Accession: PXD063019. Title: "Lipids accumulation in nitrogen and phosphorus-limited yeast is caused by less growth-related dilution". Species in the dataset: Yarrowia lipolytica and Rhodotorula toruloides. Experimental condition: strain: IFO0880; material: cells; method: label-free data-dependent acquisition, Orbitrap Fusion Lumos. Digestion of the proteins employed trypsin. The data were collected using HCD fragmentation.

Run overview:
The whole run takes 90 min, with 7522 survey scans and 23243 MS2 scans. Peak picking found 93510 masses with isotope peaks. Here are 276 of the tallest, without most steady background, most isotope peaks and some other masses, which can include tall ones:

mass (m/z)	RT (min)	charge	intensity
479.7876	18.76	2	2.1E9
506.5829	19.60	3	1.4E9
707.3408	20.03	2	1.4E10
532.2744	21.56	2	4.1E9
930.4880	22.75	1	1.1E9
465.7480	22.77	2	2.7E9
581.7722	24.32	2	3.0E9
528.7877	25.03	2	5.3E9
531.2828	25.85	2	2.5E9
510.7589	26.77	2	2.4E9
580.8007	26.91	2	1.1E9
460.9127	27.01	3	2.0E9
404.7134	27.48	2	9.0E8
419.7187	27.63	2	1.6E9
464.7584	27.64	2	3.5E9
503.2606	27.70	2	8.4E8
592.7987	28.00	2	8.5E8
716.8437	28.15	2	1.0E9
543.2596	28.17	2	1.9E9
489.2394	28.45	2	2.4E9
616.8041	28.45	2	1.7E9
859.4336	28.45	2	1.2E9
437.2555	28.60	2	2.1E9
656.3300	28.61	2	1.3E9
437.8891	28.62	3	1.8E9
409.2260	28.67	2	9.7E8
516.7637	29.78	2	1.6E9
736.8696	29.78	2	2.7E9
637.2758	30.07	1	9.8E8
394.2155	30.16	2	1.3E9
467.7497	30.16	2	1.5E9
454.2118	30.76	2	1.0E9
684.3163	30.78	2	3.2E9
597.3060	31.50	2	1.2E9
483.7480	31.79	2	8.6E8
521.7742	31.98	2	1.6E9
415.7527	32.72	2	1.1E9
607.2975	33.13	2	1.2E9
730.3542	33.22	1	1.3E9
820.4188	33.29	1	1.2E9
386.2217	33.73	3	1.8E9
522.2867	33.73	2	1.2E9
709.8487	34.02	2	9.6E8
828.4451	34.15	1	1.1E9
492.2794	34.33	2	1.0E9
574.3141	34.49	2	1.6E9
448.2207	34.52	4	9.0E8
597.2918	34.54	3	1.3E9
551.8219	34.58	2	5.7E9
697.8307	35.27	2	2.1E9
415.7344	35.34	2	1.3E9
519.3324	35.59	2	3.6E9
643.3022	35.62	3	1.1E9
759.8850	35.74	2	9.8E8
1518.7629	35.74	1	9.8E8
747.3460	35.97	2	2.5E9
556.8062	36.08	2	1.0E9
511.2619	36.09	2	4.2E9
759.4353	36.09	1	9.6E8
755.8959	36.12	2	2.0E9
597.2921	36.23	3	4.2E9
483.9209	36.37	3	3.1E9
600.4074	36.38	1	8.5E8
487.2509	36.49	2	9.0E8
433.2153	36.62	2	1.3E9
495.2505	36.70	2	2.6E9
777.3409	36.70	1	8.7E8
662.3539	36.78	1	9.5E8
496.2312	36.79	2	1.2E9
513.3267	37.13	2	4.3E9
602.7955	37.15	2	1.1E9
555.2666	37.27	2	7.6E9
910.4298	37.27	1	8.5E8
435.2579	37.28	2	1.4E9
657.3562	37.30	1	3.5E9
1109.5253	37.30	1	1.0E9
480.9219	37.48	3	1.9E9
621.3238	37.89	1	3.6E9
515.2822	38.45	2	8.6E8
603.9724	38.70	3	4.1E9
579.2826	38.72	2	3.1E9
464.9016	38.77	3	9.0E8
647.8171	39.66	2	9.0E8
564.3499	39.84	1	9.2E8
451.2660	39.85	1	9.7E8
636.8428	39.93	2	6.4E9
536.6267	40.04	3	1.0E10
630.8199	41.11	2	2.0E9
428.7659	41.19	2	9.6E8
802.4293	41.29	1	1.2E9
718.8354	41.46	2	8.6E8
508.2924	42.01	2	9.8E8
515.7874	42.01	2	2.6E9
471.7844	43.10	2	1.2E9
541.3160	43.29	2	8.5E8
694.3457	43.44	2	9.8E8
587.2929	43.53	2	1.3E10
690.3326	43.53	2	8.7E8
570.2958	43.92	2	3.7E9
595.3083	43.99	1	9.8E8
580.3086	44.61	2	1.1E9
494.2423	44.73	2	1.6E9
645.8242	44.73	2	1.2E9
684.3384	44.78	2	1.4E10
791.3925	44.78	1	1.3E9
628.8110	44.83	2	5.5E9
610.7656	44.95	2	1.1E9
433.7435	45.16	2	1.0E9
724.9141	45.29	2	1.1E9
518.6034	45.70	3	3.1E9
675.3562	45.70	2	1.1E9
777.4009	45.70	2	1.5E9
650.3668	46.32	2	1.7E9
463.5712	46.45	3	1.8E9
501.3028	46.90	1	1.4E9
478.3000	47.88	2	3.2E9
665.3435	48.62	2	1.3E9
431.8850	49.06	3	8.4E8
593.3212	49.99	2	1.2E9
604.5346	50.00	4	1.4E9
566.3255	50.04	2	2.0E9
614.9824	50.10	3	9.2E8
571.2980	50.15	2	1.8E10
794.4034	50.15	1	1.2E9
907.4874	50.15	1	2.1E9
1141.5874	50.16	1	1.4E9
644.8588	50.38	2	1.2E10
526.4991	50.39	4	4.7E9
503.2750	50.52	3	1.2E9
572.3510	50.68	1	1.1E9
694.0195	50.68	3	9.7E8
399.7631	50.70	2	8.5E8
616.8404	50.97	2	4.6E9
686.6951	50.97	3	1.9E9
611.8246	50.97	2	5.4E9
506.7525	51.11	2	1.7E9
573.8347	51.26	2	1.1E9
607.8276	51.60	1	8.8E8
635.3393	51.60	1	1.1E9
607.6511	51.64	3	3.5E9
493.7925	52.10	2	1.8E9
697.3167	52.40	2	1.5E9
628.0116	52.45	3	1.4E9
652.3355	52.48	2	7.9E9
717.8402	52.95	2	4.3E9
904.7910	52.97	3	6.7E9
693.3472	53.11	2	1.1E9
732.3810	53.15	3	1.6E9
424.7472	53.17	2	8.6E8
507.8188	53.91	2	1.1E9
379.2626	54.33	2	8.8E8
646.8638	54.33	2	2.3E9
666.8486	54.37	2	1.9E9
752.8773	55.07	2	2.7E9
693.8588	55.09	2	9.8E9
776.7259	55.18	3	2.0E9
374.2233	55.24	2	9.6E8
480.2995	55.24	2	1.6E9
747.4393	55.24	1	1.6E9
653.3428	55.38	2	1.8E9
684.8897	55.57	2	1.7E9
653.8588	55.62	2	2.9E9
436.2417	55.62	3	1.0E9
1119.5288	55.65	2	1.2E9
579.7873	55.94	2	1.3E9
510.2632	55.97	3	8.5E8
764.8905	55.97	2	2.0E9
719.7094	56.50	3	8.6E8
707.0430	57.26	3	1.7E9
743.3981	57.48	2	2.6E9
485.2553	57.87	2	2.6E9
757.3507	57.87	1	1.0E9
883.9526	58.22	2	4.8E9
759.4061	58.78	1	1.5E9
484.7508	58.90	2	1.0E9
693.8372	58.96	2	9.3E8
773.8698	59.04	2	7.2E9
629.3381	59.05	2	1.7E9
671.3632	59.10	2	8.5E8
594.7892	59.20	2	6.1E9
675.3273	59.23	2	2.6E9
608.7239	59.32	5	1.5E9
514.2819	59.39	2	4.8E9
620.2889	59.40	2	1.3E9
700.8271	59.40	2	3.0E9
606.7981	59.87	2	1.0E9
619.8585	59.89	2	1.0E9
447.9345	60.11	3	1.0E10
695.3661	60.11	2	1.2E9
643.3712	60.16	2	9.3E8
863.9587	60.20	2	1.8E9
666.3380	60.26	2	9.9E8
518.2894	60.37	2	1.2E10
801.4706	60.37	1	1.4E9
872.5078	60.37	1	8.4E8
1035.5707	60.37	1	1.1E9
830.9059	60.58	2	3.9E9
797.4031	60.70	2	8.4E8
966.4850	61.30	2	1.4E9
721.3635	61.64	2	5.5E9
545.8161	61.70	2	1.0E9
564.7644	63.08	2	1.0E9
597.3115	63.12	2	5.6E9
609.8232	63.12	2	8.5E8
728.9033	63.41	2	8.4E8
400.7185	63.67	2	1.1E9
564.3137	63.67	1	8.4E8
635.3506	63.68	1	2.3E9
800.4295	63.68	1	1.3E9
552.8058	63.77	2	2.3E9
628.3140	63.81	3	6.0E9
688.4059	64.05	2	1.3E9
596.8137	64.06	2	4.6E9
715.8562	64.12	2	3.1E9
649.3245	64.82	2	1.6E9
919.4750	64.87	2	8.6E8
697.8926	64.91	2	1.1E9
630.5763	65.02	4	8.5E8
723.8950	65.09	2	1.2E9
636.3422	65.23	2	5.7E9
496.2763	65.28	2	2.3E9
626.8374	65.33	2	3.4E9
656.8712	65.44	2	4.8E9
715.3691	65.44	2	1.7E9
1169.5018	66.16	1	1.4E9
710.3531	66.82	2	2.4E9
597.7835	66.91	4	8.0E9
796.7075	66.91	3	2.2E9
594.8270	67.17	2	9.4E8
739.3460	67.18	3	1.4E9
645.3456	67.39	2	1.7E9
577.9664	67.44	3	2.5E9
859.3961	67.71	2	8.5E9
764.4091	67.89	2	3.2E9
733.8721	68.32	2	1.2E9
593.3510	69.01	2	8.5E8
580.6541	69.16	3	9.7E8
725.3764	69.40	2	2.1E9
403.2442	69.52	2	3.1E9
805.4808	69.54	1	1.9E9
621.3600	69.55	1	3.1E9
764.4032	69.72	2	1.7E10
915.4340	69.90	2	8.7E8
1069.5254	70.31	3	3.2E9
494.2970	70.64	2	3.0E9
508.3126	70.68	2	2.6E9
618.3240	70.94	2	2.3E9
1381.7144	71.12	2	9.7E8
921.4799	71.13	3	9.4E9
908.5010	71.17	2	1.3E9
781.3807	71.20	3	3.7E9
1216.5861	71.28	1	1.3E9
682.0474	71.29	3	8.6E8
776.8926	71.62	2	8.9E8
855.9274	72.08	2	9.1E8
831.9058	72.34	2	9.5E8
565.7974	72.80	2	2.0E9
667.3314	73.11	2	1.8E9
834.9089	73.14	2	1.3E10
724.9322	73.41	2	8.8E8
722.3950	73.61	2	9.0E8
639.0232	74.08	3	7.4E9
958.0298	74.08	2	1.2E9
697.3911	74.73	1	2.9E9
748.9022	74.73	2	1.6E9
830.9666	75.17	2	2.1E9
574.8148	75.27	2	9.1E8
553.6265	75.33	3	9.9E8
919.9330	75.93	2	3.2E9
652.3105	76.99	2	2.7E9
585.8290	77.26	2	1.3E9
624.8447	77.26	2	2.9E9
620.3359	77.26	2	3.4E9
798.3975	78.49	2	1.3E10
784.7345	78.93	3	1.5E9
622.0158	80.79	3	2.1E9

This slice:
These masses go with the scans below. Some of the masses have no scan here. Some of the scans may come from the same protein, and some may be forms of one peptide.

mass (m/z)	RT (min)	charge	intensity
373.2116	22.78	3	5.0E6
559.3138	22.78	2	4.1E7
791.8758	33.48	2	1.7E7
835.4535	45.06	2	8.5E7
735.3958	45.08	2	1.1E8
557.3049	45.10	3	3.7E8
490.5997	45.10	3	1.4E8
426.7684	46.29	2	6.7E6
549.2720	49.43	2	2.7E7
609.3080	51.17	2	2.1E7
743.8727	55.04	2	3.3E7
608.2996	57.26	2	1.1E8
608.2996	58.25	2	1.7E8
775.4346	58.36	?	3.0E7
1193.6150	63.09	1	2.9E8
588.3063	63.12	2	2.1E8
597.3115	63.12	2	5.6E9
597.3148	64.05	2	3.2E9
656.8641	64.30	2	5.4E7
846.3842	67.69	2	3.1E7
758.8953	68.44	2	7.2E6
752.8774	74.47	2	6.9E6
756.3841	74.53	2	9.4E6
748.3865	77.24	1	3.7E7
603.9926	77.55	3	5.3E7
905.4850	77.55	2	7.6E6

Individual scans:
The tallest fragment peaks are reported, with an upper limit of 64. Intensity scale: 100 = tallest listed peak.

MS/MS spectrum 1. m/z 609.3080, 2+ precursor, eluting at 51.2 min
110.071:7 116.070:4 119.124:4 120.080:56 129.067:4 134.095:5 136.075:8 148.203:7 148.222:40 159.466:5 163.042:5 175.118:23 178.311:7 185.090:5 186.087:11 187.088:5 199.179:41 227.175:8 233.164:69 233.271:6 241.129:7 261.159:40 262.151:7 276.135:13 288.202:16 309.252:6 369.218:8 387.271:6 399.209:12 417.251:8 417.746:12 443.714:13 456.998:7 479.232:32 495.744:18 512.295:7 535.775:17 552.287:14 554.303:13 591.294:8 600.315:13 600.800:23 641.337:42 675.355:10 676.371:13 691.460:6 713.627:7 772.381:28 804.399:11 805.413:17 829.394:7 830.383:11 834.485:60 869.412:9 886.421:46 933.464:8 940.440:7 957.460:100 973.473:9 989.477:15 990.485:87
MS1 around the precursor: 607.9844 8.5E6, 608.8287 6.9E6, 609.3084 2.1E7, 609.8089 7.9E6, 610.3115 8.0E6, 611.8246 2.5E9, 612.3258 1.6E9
Leading candidate: unknown

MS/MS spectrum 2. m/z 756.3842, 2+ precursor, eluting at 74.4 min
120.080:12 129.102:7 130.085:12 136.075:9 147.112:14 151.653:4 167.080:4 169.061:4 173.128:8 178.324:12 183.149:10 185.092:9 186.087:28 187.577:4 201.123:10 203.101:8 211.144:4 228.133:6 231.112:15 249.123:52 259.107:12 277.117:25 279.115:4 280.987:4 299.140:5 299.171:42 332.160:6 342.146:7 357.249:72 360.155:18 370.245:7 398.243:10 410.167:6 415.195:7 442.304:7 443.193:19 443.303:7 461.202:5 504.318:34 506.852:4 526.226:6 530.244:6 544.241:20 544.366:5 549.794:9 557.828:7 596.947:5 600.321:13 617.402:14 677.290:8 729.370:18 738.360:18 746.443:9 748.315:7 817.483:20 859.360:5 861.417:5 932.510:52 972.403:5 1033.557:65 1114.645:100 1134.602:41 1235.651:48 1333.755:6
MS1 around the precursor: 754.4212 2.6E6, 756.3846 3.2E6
Leading candidate: EFTTTDAQ[Deamidated]LFPIK
Confidence: near certain
Protein: FGENESH: predicted gene_16.44 protein (FGENESH: predicted gene_16.44, A0A0K3CR26)
Fragment matches: immonium F at 120.08; y1-H2O at 129.10; y1-NH3 at 130.09; y1 at 147.11; PI-CO internal at 183.15; TT-H2O internal at 185.09; TT internal at 203.10; PI internal at 211.14; a2 at 249.12; b2-H2O at 259.11; b2 at 277.12; y3 at 357.25; b3-H2O at 360.16; b4-H2O at 461.20; y4 at 504.32; y5 at 617.40; y6 at 746.44; b7-H2O at 748.32; y7 at 817.48; y8 at 932.51; y9 at 1033.56; y10 at 1134.60; y11 at 1235.65

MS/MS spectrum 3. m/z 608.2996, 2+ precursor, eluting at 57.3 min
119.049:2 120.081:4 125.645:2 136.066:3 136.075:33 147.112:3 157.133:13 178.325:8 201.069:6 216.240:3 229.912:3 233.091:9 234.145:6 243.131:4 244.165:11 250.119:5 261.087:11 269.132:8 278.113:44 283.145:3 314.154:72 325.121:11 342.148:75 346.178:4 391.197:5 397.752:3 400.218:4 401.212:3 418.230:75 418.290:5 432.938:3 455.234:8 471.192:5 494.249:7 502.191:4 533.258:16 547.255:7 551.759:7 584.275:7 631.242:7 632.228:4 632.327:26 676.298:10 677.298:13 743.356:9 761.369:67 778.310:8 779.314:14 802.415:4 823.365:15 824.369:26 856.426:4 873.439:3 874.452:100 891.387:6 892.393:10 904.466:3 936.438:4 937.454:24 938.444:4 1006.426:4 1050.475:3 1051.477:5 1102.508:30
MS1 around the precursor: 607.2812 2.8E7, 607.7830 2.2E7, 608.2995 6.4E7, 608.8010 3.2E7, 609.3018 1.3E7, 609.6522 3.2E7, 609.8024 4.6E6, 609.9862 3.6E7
Leading candidate: LC[Nethylmaleimide]IEVDPSSK
Confidence: near certain
Protein: Translation initiation factor RLI1 (Rt10032_c04g2133, A0A511KDU7)
Fragment matches: y1 at 147.11; y2 at 234.15; a2 at 314.15; b2 at 342.15; y4-H2O at 400.22; y4 at 418.23; b3 at 455.23; C[Nethylmaleimide]IE internal at 471.19; y5 at 533.26; y9^2+ at 551.76; b4 at 584.28; y6 at 632.33; y7-H2O at 743.36; y7 at 761.37; y8 at 874.45; b9-H2O at 1051.48; y9 at 1102.51

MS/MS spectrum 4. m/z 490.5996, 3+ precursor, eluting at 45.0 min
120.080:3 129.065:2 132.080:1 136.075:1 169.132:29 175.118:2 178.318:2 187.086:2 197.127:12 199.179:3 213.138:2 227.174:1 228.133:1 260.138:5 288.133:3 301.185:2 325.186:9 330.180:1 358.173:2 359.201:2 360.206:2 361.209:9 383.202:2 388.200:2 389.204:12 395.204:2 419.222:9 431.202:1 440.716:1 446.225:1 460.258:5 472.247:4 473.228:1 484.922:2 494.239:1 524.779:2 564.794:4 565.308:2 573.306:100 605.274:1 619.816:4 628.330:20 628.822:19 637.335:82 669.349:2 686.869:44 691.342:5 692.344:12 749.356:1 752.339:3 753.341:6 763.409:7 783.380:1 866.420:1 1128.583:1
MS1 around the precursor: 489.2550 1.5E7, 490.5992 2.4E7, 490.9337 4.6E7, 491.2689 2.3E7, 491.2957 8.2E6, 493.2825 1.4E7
Leading candidate: PVQPERPTGIYGR
Confidence: near certain
Protein: MFS transporter (FGENESH: predicted gene_5.511, A0A0K3CEZ7)
Fragment matches: immonium Y at 136.08; a2 at 169.13; y1 at 175.12; b2 at 197.13; VQ internal at 228.13; b3 at 325.19; PER internal at 383.20; y3 at 395.20; y8^2+ at 460.26; precursor-NH3^3+ at 484.92; y9^2+ at 524.78; y10-NH3^2+ at 564.79; y5 at 565.31; y10^2+ at 573.31; y11-H2O^2+ at 628.33; y11-NH3^2+ at 628.82; y11^2+ at 637.34; y12^2+ at 686.87; y7 at 763.41; y10-NH3 at 1128.58

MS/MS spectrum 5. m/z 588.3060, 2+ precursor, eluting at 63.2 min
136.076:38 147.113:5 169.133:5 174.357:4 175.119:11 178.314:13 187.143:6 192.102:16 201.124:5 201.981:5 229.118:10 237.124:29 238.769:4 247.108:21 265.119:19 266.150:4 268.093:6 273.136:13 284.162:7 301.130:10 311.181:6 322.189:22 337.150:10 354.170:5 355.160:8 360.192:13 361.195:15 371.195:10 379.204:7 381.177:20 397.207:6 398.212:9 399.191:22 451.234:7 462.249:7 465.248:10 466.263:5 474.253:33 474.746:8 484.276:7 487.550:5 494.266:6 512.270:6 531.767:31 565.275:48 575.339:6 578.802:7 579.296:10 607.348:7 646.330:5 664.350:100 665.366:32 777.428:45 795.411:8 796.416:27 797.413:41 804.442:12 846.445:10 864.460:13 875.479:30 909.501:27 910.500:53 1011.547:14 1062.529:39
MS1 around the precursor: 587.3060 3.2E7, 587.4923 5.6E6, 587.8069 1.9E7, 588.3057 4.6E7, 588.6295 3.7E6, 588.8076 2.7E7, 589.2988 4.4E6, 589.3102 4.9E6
Leading candidate: LDT[Dehydrated]SIVNEFR
Confidence: very likely
Protein: FGENESH: predicted gene_16.44 protein (FGENESH: predicted gene_16.44, A0A0K3CR26)
Fragment matches: y1 at 175.12; a2 at 201.12; b2 at 229.12; a3 at 284.16; y2 at 322.19; a4 at 371.20; b4-H2O at 381.18; b4 at 399.19; y3 at 451.23; y8-H2O^2+ at 465.25; y8^2+ at 474.25; a5 at 484.28; b5-H2O at 494.27; b5 at 512.27; y9^2+ at 531.77; y4 at 565.28; precursor-H2O^2+ at 579.30; y5-H2O at 646.33; y5 at 664.35; y6 at 777.43; y7-H2O at 846.45; y7 at 864.46; y9 at 1062.53

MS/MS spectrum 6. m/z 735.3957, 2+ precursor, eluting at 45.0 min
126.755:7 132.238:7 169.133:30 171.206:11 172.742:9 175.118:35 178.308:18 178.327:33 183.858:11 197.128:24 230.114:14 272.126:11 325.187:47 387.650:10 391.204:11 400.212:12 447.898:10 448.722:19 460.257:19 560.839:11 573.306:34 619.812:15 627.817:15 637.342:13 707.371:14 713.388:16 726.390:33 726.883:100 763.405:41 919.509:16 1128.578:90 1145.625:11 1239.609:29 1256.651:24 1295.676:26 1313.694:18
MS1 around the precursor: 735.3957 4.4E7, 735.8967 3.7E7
Same neutral mass as scan 4, in a different charge state and at about the same time. Shared peaks include scan 4's b2, b3, y1, y7, y8^2+, y10^2+ and y11^2+.
Leading candidate: PVQPERPTGIYGR
Confidence: likely
Protein: MFS transporter (FGENESH: predicted gene_5.511, A0A0K3CEZ7), if the peptide is right
Fragment matches: a2 at 169.13; y1 at 175.12; b2 at 197.13; b3 at 325.19; y8^2+ at 460.26; y10^2+ at 573.31; y11^2+ at 637.34; b6 at 707.37; precursor-H2O^2+ at 726.39; precursor-NH3^2+ at 726.88; y7 at 763.41; y8 at 919.51; y10-NH3 at 1128.58; y11-NH3 at 1256.65; b12 at 1295.68

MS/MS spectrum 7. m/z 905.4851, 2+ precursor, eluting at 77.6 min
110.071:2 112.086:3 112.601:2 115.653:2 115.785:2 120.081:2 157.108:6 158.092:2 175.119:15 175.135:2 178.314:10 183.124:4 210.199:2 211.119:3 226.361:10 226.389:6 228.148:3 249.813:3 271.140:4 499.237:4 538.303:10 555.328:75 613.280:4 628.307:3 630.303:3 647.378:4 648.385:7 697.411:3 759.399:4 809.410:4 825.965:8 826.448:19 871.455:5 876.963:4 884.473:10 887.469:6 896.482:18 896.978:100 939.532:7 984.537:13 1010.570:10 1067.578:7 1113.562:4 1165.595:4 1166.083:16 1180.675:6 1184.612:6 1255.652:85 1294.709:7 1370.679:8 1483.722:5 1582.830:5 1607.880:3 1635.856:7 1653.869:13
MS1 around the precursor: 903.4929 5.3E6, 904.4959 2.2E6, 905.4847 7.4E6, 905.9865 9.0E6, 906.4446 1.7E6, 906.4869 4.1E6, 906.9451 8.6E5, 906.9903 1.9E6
Leading candidate: RAVLDAAEIAGLNC[Nethylmaleimide]LR
Confidence: near certain
Protein: FGENESH: predicted gene_16.44 protein (FGENESH: predicted gene_16.44, A0A0K3CR26)
Fragment matches: immonium R-NH3 at 112.09; y1-H2O at 157.11; y1-NH3 at 158.09; y1 at 175.12; b2-NH3 at 211.12; b2 at 228.15; y3-NH3 at 499.24; b5-NH3 at 538.30; b5 at 555.33; y4-NH3 at 613.28; y4 at 630.30; b7 at 697.41; b8-NH3 at 809.41; b8 at 826.45; y7 at 871.46; precursor-H2O^2+ at 896.48; precursor-NH3^2+ at 896.98; b9 at 939.53; y8 at 984.54; b10 at 1010.57; b11 at 1067.58; y9 at 1113.56; b12 at 1180.68; y10 at 1184.61; y11 at 1255.65; b13 at 1294.71; y12 at 1370.68; y14 at 1582.83; b15 at 1635.86; y15 at 1653.87

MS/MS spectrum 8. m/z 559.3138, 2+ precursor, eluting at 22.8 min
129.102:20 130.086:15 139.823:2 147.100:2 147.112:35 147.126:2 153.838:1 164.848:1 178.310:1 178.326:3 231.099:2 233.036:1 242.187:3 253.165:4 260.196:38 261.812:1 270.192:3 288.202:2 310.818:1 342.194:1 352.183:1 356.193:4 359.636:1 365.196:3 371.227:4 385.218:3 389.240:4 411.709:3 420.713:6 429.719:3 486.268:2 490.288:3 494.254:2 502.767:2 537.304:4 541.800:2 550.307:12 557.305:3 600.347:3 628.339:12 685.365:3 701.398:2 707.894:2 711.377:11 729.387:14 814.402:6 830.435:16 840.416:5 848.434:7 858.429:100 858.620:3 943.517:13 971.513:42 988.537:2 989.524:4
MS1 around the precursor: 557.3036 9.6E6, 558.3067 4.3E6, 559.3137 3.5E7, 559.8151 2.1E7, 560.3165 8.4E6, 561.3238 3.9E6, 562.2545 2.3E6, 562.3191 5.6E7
Leading candidate: LRDTAATELK
Confidence: near certain
Protein: FGENESH: predicted gene_16.44 protein (FGENESH: predicted gene_16.44, A0A0K3CR26)
Fragment matches: y1-H2O at 129.10; y1-NH3 at 130.09; y1 at 147.11; TE internal at 231.10; y2-H2O at 242.19; b2-NH3 at 253.17; y2 at 260.20; b2 at 270.19; b7-H2O^2+ at 356.19; b7^2+ at 365.20; y3-H2O at 371.23; b3 at 385.22; y3 at 389.24; b8-H2O^2+ at 420.71; b8^2+ at 429.72; b4 at 486.27; y4 at 490.29; y9-NH3^2+ at 494.25; y9^2+ at 502.77; precursor-H2O^2+ at 550.31; b5 at 557.31; a6 at 600.35; b6 at 628.34; b7-H2O at 711.38; b7 at 729.39; a8 at 830.44; b8-H2O at 840.42; y8 at 848.43; b8 at 858.43; a9 at 943.52; b9 at 971.51

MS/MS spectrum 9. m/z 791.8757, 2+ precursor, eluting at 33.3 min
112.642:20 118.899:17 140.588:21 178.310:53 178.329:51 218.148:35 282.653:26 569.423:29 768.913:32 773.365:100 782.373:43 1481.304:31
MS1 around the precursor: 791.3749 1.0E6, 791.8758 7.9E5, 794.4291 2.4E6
Leading candidate: RRSDEESQETFAK
Confidence: toss-up
Protein: RHTO0S09e05028g1_1 (RHTO0S_09e05028g, A0A061BC47), if the peptide is right
Fragment matches: y2 at 218.15; b6 at 773.37

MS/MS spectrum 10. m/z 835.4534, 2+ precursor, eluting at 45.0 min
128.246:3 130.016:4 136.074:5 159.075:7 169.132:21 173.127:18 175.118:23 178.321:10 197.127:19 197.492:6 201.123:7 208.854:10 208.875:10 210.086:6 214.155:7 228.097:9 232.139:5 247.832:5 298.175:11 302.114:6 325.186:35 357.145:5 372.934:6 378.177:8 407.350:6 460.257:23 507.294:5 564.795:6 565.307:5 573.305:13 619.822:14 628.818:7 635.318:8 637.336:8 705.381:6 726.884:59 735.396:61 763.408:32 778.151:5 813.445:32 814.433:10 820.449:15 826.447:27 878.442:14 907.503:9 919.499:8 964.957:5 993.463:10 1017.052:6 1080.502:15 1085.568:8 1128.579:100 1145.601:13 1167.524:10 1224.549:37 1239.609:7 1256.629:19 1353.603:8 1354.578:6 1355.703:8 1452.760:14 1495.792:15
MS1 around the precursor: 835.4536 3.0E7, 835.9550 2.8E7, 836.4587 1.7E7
Against scan 4, the neutral mass is about 200.12 Da heavier. Recurring here: scan 4's y1, y5, y7, y8^2+, y10^2+ and y11^2+.
Leading candidate: SLPVQPERPTGIYGR
Confidence: near certain
Protein: MFS transporter (FGENESH: predicted gene_5.511, A0A0K3CEZ7)
Fragment matches: immonium Y at 136.07; TG internal at 159.08; PV-CO internal at 169.13; a2 at 173.13; y1 at 175.12; PV internal at 197.13; b2 at 201.12; y2 at 232.14; b3 at 298.18; PVQ internal at 325.19; y3-NH3 at 378.18; y8^2+ at 460.26; b5-H2O at 507.29; y10-NH3^2+ at 564.80; y5 at 565.31; y10^2+ at 573.31; y11-NH3^2+ at 628.82; y11^2+ at 637.34; y13-NH3^2+ at 726.88; y13^2+ at 735.40; y7 at 763.41; precursor-H2O^2+ at 826.45; b8 at 907.50; y8 at 919.50; y10-NH3 at 1128.58; y10 at 1145.60; y11-NH3 at 1256.63; y12-NH3 at 1355.70; y13-NH3 at 1452.76; b14 at 1495.79

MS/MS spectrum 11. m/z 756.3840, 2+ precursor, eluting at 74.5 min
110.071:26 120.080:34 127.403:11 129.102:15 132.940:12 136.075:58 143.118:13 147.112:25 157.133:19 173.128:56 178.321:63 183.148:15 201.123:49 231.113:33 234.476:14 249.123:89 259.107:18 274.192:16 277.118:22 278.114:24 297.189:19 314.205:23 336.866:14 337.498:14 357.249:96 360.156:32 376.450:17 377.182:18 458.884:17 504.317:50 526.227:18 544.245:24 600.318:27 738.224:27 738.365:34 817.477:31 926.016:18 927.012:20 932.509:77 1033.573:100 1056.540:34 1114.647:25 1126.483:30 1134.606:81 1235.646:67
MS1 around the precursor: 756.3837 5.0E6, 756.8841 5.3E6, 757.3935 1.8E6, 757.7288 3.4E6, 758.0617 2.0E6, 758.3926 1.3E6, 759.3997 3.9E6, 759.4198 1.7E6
Same precursor as scan 2 and at about the same time. Recurring here: scan 2's b2, y1, y3, y4, y7, y8, y10 and y11.
Leading candidate: EFTTTDAQ[Deamidated]LFPIK
Confidence: very likely
Protein: FGENESH: predicted gene_16.44 protein (FGENESH: predicted gene_16.44, A0A0K3CR26)
Fragment matches: immonium F at 120.08; y1-H2O at 129.10; y1 at 147.11; a2 at 249.12; b2-H2O at 259.11; b2 at 277.12; y3 at 357.25; b3-H2O at 360.16; y4 at 504.32; y7 at 817.48; y8 at 932.51; y10 at 1134.61; y11 at 1235.65

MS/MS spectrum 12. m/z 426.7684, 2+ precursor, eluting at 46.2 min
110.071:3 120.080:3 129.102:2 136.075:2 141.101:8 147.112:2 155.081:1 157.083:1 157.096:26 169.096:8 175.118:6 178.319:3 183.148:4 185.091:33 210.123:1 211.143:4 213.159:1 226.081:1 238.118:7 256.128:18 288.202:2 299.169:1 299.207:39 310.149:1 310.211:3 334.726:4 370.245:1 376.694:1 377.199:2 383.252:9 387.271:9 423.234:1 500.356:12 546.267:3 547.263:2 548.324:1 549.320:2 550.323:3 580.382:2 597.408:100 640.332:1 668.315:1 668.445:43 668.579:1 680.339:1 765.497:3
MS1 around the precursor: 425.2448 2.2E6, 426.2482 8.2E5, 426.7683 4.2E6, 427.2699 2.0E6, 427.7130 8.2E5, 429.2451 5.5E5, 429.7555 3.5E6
Leading candidate: SPAPLVLR
Confidence: near certain
Protein: RHTO0S06e11606g1_1 (RHTO0S_06e11606g, A0A061AXG5)
Fragment matches: PA-CO internal at 141.10; a2 at 157.10; PA internal at 169.10; y1 at 175.12; PL-CO internal at 183.15; b2 at 185.09; PL internal at 211.14; LV internal at 213.16; b3-H2O at 238.12; b3 at 256.13; y2 at 288.20; y5^2+ at 299.21; PLV internal at 310.21; y6^2+ at 334.73; y3-NH3 at 370.25; y7^2+ at 383.25; y3 at 387.27; y4 at 500.36; y5-NH3 at 580.38; y5 at 597.41; y6 at 668.45; y7 at 765.50

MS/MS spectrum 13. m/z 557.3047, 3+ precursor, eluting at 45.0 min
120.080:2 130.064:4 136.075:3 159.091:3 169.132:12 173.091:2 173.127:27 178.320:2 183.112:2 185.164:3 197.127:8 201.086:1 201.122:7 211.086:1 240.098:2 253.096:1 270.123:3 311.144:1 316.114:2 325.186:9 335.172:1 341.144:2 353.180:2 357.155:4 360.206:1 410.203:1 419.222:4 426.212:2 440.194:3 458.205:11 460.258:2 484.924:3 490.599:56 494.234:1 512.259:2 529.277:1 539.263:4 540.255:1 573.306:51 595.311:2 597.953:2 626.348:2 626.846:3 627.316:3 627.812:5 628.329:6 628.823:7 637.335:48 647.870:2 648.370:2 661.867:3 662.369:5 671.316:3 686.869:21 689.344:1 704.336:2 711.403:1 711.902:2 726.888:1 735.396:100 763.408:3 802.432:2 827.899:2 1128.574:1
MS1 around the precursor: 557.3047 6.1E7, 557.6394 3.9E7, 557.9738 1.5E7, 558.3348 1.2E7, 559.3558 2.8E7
The same neutral mass as scan 10, at another charge and at about the same time. Shared peaks include scan 10's b2, y7, y8^2+, y10^2+, y11^2+ and y13^2+.
Leading candidate: SLPVQPERPTGIYGR
Confidence: very likely
Protein: MFS transporter (FGENESH: predicted gene_5.511, A0A0K3CEZ7)
Fragment matches: immonium Y at 136.08; PV-CO internal at 169.13; a2 at 173.13; b2-H2O at 183.11; PV internal at 197.13; b2 at 201.12; PVQ internal at 325.19; y8^2+ at 460.26; y13^3+ at 490.60; y10^2+ at 573.31; y11-H2O^2+ at 628.33; y11-NH3^2+ at 628.82; y11^2+ at 637.34; y12^2+ at 686.87; y13-NH3^2+ at 726.89; y13^2+ at 735.40; y7 at 763.41; y10-NH3 at 1128.57

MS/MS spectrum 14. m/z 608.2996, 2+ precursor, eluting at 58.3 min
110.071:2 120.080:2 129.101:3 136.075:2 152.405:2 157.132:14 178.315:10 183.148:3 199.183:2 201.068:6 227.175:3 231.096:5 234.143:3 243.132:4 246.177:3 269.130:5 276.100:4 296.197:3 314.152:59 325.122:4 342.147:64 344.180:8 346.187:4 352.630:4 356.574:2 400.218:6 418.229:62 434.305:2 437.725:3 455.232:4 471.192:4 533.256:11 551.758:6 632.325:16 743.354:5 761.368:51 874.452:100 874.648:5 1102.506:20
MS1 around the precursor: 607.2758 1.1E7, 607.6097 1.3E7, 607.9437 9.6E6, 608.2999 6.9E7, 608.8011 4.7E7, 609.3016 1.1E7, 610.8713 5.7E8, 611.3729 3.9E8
The same precursor as scan 3. Shared peaks include that scan's y2, y4, y5, y6, y7, y8, y9 and y9^2+.
Leading candidate: LC[Nethylmaleimide]IEVDPSSK
Confidence: near certain
Protein: Translation initiation factor RLI1 (Rt10032_c04g2133, A0A511KDU7)
Fragment matches: y1-H2O at 129.10; y2 at 234.14; IE internal at 243.13; a2 at 314.15; b2 at 342.15; y4-H2O at 400.22; y4 at 418.23; y8^2+ at 437.73; b3 at 455.23; C[Nethylmaleimide]IE internal at 471.19; y5 at 533.26; y9^2+ at 551.76; y6 at 632.33; y7-H2O at 743.35; y7 at 761.37; y8 at 874.45; y9 at 1102.51

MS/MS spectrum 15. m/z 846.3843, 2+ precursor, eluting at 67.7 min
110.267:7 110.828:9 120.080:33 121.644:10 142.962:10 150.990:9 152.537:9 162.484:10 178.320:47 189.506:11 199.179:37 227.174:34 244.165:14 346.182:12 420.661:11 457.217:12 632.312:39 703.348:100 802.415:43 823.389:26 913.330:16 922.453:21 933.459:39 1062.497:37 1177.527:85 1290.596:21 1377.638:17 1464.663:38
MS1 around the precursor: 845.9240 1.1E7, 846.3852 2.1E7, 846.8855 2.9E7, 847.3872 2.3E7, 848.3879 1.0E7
Leading candidate: unknown
Several fragments fit a peptide of similar m/z: ILSSLDEMVASAQGNR [z=2] - b2 at 227.17; y3 at 346.18; y6 at 632.31; y7 at 703.35; y8 at 802.42; y9 at 933.46; y10 at 1062.50; y11 at 1177.53; y13 at 1377.64

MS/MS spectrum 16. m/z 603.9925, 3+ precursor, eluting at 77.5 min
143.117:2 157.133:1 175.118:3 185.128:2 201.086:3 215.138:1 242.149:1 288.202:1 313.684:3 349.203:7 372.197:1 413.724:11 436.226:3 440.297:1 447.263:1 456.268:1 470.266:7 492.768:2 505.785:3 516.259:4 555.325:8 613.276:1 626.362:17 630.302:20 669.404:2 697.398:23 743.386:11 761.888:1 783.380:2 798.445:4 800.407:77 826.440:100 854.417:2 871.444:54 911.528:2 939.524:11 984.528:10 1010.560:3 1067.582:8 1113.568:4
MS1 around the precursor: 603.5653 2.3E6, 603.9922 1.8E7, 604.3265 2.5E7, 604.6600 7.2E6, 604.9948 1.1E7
Same neutral mass as scan 7, in a different charge state and at about the same time. Recurring here: scan 7's b9, b10, b11, y1, y4, y7, y8 and y9.
Leading candidate: RAVLDAAEIAGLNC[Nethylmaleimide]LR
Confidence: near certain
Protein: FGENESH: predicted gene_16.44 protein (FGENESH: predicted gene_16.44, A0A0K3CR26)
Fragment matches: IA-CO internal at 157.13; y1 at 175.12; IA internal at 185.13; AE internal at 201.09; IAG internal at 242.15; y2 at 288.20; b6^2+ at 313.68; b7^2+ at 349.20; y5^2+ at 372.20; b8^2+ at 413.72; y7^2+ at 436.23; b4 at 440.30; b9^2+ at 470.27; y8^2+ at 492.77; b10^2+ at 505.79; y3 at 516.26; b5 at 555.33; y4-NH3 at 613.28; b6 at 626.36; y4 at 630.30; a7 at 669.40; b7 at 697.40; y5 at 743.39; b14^2+ at 761.89; y6-NH3 at 783.38; a8 at 798.45; y6 at 800.41; b8 at 826.44; y7-NH3 at 854.42; y7 at 871.44; a9 at 911.53; b9 at 939.52; y8 at 984.53; b10 at 1010.56; b11 at 1067.58; y9 at 1113.57

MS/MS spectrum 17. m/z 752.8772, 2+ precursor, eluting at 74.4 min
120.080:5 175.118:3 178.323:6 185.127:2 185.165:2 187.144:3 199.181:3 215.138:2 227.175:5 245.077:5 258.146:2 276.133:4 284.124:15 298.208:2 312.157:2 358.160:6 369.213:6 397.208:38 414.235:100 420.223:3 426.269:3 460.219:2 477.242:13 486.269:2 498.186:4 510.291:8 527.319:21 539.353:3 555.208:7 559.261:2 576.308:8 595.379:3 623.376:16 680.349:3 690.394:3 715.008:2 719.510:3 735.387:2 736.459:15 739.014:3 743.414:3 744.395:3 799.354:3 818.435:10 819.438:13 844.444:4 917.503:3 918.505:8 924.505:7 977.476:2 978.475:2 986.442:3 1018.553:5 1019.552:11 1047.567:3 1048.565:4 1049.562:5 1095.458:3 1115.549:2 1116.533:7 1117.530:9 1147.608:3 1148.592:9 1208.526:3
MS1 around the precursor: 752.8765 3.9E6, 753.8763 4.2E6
Leading candidate: EDIETVELVGGSTR
Confidence: very likely
Protein: FGENESH: predicted gene_16.44 protein (FGENESH: predicted gene_16.44, A0A0K3CR26)
Fragment matches: y1 at 175.12; b2 at 245.08; b3 at 358.16; y4 at 420.22; y5-NH3 at 460.22; y5 at 477.24; y6 at 576.31; y8 at 818.44; y9 at 917.50; y10 at 1018.55

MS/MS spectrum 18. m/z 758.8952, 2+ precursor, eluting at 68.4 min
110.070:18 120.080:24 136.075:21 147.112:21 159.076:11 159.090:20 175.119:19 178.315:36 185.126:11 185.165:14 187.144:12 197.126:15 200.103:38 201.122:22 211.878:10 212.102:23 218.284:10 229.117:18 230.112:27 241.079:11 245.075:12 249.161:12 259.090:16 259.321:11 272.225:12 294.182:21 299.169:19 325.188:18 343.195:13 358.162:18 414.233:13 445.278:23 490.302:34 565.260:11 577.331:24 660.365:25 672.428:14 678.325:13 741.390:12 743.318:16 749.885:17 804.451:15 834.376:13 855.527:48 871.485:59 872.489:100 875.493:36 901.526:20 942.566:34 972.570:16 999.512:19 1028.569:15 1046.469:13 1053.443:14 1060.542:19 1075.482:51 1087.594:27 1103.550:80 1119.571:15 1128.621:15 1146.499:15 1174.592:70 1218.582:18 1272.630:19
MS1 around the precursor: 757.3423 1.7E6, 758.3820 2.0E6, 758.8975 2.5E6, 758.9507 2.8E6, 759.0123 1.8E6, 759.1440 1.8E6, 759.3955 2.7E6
Leading candidate: GATLAC[Nethylmaleimide]AQVSPVFK
Confidence: near certain
Protein: FGENESH: predicted gene_16.44 protein (FGENESH: predicted gene_16.44, A0A0K3CR26)
Fragment matches: immonium F at 120.08; y1 at 147.11; b3-H2O at 212.10; b3 at 230.11; y2 at 294.18; AQV internal at 299.17; b4-H2O at 325.19; b4 at 343.20; b5 at 414.23; y4 at 490.30; y5 at 577.33; precursor-H2O^2+ at 749.89; y7 at 804.45; y8 at 875.49; y9 at 1103.55; y10 at 1174.59

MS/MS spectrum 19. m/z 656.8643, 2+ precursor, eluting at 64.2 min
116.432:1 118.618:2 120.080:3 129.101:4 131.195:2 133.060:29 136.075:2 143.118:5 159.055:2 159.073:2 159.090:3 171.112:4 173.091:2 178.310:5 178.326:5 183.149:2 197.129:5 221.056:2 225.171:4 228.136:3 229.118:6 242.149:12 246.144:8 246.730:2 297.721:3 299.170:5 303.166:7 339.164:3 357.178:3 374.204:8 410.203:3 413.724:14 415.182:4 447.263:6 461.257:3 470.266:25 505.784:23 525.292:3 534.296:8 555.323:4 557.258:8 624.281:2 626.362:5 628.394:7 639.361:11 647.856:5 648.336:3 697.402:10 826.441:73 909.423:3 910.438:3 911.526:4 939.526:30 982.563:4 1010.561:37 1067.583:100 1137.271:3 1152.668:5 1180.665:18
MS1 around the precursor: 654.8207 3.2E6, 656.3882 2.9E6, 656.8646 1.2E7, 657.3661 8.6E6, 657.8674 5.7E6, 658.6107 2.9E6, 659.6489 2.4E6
Relative to scan 7, this peptide measures about 497.24 Da lighter. The peaks in common include that scan's b5, b7, b8, b9, b10, b11 and b12. Shifted by that mass: scan 7's y4 to 133.06 (y1 here), y7 to 374.20 (y4 here).
Leading candidate: RAVLDAAEIAGLN
Confidence: near certain
Protein: FGENESH: predicted gene_16.44 protein (FGENESH: predicted gene_16.44, A0A0K3CR26)
Fragment matches: y1 at 133.06; AV-CO internal at 143.12; AV internal at 171.11; y2-H2O at 228.14; y2-NH3 at 229.12; IAG internal at 242.15; y2 at 246.14; y3 at 303.17; y4-NH3 at 357.18; y4 at 374.20; b8^2+ at 413.72; b9-H2O^2+ at 461.26; b9^2+ at 470.27; b10^2+ at 505.78; b11-H2O^2+ at 525.29; b11^2+ at 534.30; b5 at 555.32; b6 at 626.36; precursor-H2O^2+ at 647.86; b7 at 697.40; b8 at 826.44; a9 at 911.53; b9 at 939.53; a10 at 982.56; b10 at 1010.56; b11 at 1067.58; a12 at 1152.67; b12 at 1180.67

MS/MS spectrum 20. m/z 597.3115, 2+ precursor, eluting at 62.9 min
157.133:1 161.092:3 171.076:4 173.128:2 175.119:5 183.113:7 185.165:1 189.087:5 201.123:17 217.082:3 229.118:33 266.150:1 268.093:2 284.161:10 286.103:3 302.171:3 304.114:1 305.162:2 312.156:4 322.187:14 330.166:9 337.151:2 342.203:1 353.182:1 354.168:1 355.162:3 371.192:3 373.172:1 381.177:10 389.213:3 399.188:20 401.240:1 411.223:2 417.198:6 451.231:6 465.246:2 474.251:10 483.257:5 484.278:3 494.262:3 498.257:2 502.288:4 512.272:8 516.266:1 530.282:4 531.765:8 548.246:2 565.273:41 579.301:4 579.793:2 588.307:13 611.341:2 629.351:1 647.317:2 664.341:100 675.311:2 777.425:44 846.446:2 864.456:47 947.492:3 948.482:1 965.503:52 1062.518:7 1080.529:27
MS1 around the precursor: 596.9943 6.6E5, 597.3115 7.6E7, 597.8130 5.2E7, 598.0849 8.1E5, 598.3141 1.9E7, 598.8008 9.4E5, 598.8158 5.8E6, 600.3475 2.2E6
Against scan 5, the neutral mass is about 18.01 Da heavier. The peaks in common include that scan's b2, y1, y2, y3, y4, y5, y6 and y7. Moved by the same mass, divided by the ion's charge: scan 5's b4 to 417.20, b5 to 530.28, y8^2+ to 483.26, y9 to 1080.53.
Leading candidate: LDTSIVNEFR
Confidence: near certain
Protein: FGENESH: predicted gene_16.44 protein (FGENESH: predicted gene_16.44, A0A0K3CR26)
Fragment matches: TS-CO internal at 161.09; TS-H2O internal at 171.08; y1 at 175.12; TS internal at 189.09; a2 at 201.12; DT internal at 217.08; b2 at 229.12; DTS-H2O internal at 286.10; a3 at 302.17; DTS internal at 304.11; y2-NH3 at 305.16; b3-H2O at 312.16; y2 at 322.19; b3 at 330.17; y6^2+ at 389.21; b4-H2O at 399.19; TSIV internal at 401.24; b4 at 417.20; y3 at 451.23; y8-H2O^2+ at 474.25; y8^2+ at 483.26; a5 at 502.29; b5-H2O at 512.27; b5 at 530.28; y9-H2O^2+ at 531.77; y4-NH3 at 548.25; y4 at 565.27; precursor-H2O^2+ at 588.31; b6-H2O at 611.34; b6 at 629.35; y5-NH3 at 647.32; y5 at 664.34; y6 at 777.43; y7-H2O at 846.45; y7 at 864.46; y8-H2O at 947.49; y8-NH3 at 948.48; y8 at 965.50; y9-H2O at 1062.52; y9 at 1080.53

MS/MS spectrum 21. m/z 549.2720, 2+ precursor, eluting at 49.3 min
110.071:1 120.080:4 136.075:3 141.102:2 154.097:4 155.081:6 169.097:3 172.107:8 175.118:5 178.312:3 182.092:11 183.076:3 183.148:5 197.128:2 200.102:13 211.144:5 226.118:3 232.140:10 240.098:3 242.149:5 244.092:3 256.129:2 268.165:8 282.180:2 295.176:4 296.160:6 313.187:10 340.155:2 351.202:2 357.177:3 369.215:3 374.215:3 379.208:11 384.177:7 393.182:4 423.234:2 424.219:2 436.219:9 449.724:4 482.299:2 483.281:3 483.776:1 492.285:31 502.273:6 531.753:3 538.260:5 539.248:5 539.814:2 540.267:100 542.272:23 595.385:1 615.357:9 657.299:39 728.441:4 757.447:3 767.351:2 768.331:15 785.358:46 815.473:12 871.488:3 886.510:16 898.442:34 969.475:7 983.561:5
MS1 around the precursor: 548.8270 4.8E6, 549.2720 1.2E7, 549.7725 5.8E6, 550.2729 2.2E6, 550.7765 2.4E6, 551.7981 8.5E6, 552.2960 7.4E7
Leading candidate: QAIQDYFGR
Confidence: near certain
Protein: FGENESH: predicted gene_16.44 protein (FGENESH: predicted gene_16.44, A0A0K3CR26)
Fragment matches: immonium F at 120.08; immonium Y at 136.08; a2 at 172.11; y1 at 175.12; b2-H2O at 182.09; b2-NH3 at 183.08; b2 at 200.10; y2 at 232.14; IQ internal at 242.15; QD internal at 244.09; b3-H2O at 295.18; b3-NH3 at 296.16; b3 at 313.19; IQD internal at 357.18; y3 at 379.21; y6-H2O^2+ at 384.18; y6^2+ at 393.18; b4-H2O at 423.23; b4-NH3 at 424.22; y7^2+ at 449.72; b5-H2O at 538.26; b5-NH3 at 539.25; precursor-H2O^2+ at 540.27; y4 at 542.27; y5 at 657.30; y6-H2O at 767.35; y6-NH3 at 768.33; y6 at 785.36; y7 at 898.44; y8 at 969.48

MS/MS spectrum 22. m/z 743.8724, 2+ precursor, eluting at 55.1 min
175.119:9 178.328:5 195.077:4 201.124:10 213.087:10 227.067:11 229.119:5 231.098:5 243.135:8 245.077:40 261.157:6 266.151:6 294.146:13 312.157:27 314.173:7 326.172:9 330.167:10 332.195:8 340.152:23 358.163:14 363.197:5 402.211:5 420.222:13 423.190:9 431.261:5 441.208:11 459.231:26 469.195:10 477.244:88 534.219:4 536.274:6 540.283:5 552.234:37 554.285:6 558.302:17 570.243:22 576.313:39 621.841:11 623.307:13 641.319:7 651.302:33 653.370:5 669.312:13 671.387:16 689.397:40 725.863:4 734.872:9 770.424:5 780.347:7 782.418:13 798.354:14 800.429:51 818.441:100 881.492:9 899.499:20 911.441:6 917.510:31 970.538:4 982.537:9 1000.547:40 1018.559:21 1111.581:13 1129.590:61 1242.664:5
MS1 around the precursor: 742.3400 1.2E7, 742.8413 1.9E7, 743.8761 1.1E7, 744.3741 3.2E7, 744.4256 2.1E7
Compared with scan 17, this peptide measures about 18.01 Da lighter. Shared peaks include scan 17's b2, b3, y1, y4, y5, y6, y8 and y9. Moved by the same mass: that scan's y10 to 1000.55.
Leading candidate: EDIET[Dehydrated]VELVGGSTR
Confidence: very likely
Protein: FGENESH: predicted gene_16.44 protein (FGENESH: predicted gene_16.44, A0A0K3CR26)
Fragment matches: y1 at 175.12; ET[Dehydrated]-H2O internal at 195.08; DI-CO internal at 201.12; ET[Dehydrated] internal at 213.09; b2-H2O at 227.07; DI internal at 229.12; IE internal at 243.14; b2 at 245.08; ET[Dehydrated]V-H2O internal at 294.15; ET[Dehydrated]V internal at 312.16; IET[Dehydrated] internal at 326.17; a3 at 330.17; b3-H2O at 340.15; b3 at 358.16; y3 at 363.20; y4-H2O at 402.21; y4 at 420.22; y5-H2O at 459.23; b4-H2O at 469.20; y5 at 477.24; b5-H2O at 552.23; y6-H2O at 558.30; b5 at 570.24; y6 at 576.31; y12^2+ at 621.84; a6 at 641.32; b6-H2O at 651.30; b6 at 669.31; y7-H2O at 671.39; y7 at 689.40; precursor-H2O^2+ at 734.87; b7-H2O at 780.35; b7 at 798.35; y8-H2O at 800.43; y8 at 818.44; y9-H2O at 899.50; b8 at 911.44; y9 at 917.51; y10-H2O at 982.54; y10 at 1000.55; y11-H2O at 1111.58; y11 at 1129.59

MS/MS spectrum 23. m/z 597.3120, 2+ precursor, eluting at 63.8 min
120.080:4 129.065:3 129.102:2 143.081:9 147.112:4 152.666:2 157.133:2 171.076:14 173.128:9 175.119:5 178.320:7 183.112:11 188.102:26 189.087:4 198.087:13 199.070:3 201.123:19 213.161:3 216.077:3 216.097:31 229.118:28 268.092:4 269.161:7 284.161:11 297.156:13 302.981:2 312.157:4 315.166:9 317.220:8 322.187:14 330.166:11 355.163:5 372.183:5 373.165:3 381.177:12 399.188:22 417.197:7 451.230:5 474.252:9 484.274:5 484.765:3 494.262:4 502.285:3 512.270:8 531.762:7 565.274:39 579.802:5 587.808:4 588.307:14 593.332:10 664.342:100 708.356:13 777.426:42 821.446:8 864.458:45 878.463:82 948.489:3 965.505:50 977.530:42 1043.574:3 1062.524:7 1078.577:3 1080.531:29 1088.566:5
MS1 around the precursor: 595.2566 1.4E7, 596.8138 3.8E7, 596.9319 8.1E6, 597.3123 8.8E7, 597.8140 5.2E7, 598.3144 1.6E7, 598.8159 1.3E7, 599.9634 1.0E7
Same precursor as scan 20. Recurring here: that scan's y2, y3, y4, y5, y6, y7, y8 and y9.
Leading candidate: LDTSIVNEFR
Confidence: near certain
Protein: FGENESH: predicted gene_16.44 protein (FGENESH: predicted gene_16.44, A0A0K3CR26)
Fragment matches: immonium F at 120.08; TS-H2O internal at 171.08; y1 at 175.12; TS internal at 189.09; a2 at 201.12; IV internal at 213.16; b2 at 229.12; b3-H2O at 312.16; y2 at 322.19; b3 at 330.17; b4-H2O at 399.19; b4 at 417.20; y3 at 451.23; y8-H2O^2+ at 474.25; b5-H2O at 512.27; y9-H2O^2+ at 531.76; y4 at 565.27; precursor-H2O^2+ at 588.31; y5 at 664.34; y6 at 777.43; y7 at 864.46; y8 at 965.51; y9-H2O at 1062.52; y9 at 1080.53

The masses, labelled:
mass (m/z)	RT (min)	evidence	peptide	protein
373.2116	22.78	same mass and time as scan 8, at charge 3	LRDTAATELK	FGENESH: predicted gene_16.44 protein (A0A0K3CR26)
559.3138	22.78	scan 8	LRDTAATELK	FGENESH: predicted gene_16.44 protein (A0A0K3CR26)
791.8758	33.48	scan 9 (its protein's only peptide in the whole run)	RRSDEESQETFAK (uncertain)	RHTO0S09e05028g1_1 (A0A061BC47), if the peptide is right (rests on one peptide)
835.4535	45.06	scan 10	SLPVQPERPTGIYGR	MFS transporter (A0A0K3CEZ7)
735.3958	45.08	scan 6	PVQPERPTGIYGR (uncertain)	MFS transporter (A0A0K3CEZ7), if the peptide is right
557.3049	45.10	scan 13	SLPVQPERPTGIYGR	MFS transporter (A0A0K3CEZ7)
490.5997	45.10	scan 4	PVQPERPTGIYGR	MFS transporter (A0A0K3CEZ7)
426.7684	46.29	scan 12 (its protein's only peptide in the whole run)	SPAPLVLR	RHTO0S06e11606g1_1 (A0A061AXG5) (rests on one peptide)
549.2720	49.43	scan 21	QAIQDYFGR	FGENESH: predicted gene_16.44 protein (A0A0K3CR26)
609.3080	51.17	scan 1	unknown	-
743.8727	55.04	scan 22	EDIET[Dehydrated]VELVGGSTR	FGENESH: predicted gene_16.44 protein (A0A0K3CR26)
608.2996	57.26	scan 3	LC[Nethylmaleimide]IEVDPSSK	Translation initiation factor RLI1 (A0A511KDU7)
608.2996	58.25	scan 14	LC[Nethylmaleimide]IEVDPSSK	Translation initiation factor RLI1 (A0A511KDU7)
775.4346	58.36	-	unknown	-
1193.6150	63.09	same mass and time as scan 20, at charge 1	LDTSIVNEFR	FGENESH: predicted gene_16.44 protein (A0A0K3CR26)
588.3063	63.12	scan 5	LDT[Dehydrated]SIVNEFR	FGENESH: predicted gene_16.44 protein (A0A0K3CR26)
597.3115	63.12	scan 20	LDTSIVNEFR	FGENESH: predicted gene_16.44 protein (A0A0K3CR26)
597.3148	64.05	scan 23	LDTSIVNEFR	FGENESH: predicted gene_16.44 protein (A0A0K3CR26)
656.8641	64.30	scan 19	RAVLDAAEIAGLN	FGENESH: predicted gene_16.44 protein (A0A0K3CR26)
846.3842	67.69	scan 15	unknown	-
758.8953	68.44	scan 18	GATLAC[Nethylmaleimide]AQVSPVFK	FGENESH: predicted gene_16.44 protein (A0A0K3CR26)
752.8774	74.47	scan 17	EDIETVELVGGSTR	FGENESH: predicted gene_16.44 protein (A0A0K3CR26)
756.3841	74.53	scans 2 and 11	EFTTTDAQ[Deamidated]LFPIK	FGENESH: predicted gene_16.44 protein (A0A0K3CR26)
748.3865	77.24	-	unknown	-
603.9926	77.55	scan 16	RAVLDAAEIAGLNC[Nethylmaleimide]LR	FGENESH: predicted gene_16.44 protein (A0A0K3CR26)
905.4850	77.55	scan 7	RAVLDAAEIAGLNC[Nethylmaleimide]LR	FGENESH: predicted gene_16.44 protein (A0A0K3CR26)

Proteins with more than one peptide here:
- Scans 2, 5, 7, 8, 11, 16, 17, 18, 19, 20, 21, 22 and 23: 8 peptides of FGENESH: predicted gene_16.44 protein (FGENESH: predicted gene_16.44, A0A0K3CR26). These scans cover residues 125-134, 154-169, 332-345, 351-359, 374-387, 390-402 and 556-565 of its 793 residues.
- Scans 4, 10 and 13: 2 peptides of MFS transporter (FGENESH: predicted gene_5.511, A0A0K3CEZ7). These scans cover residues 351-365 of its 580 residues. Scan 6 may belong here too.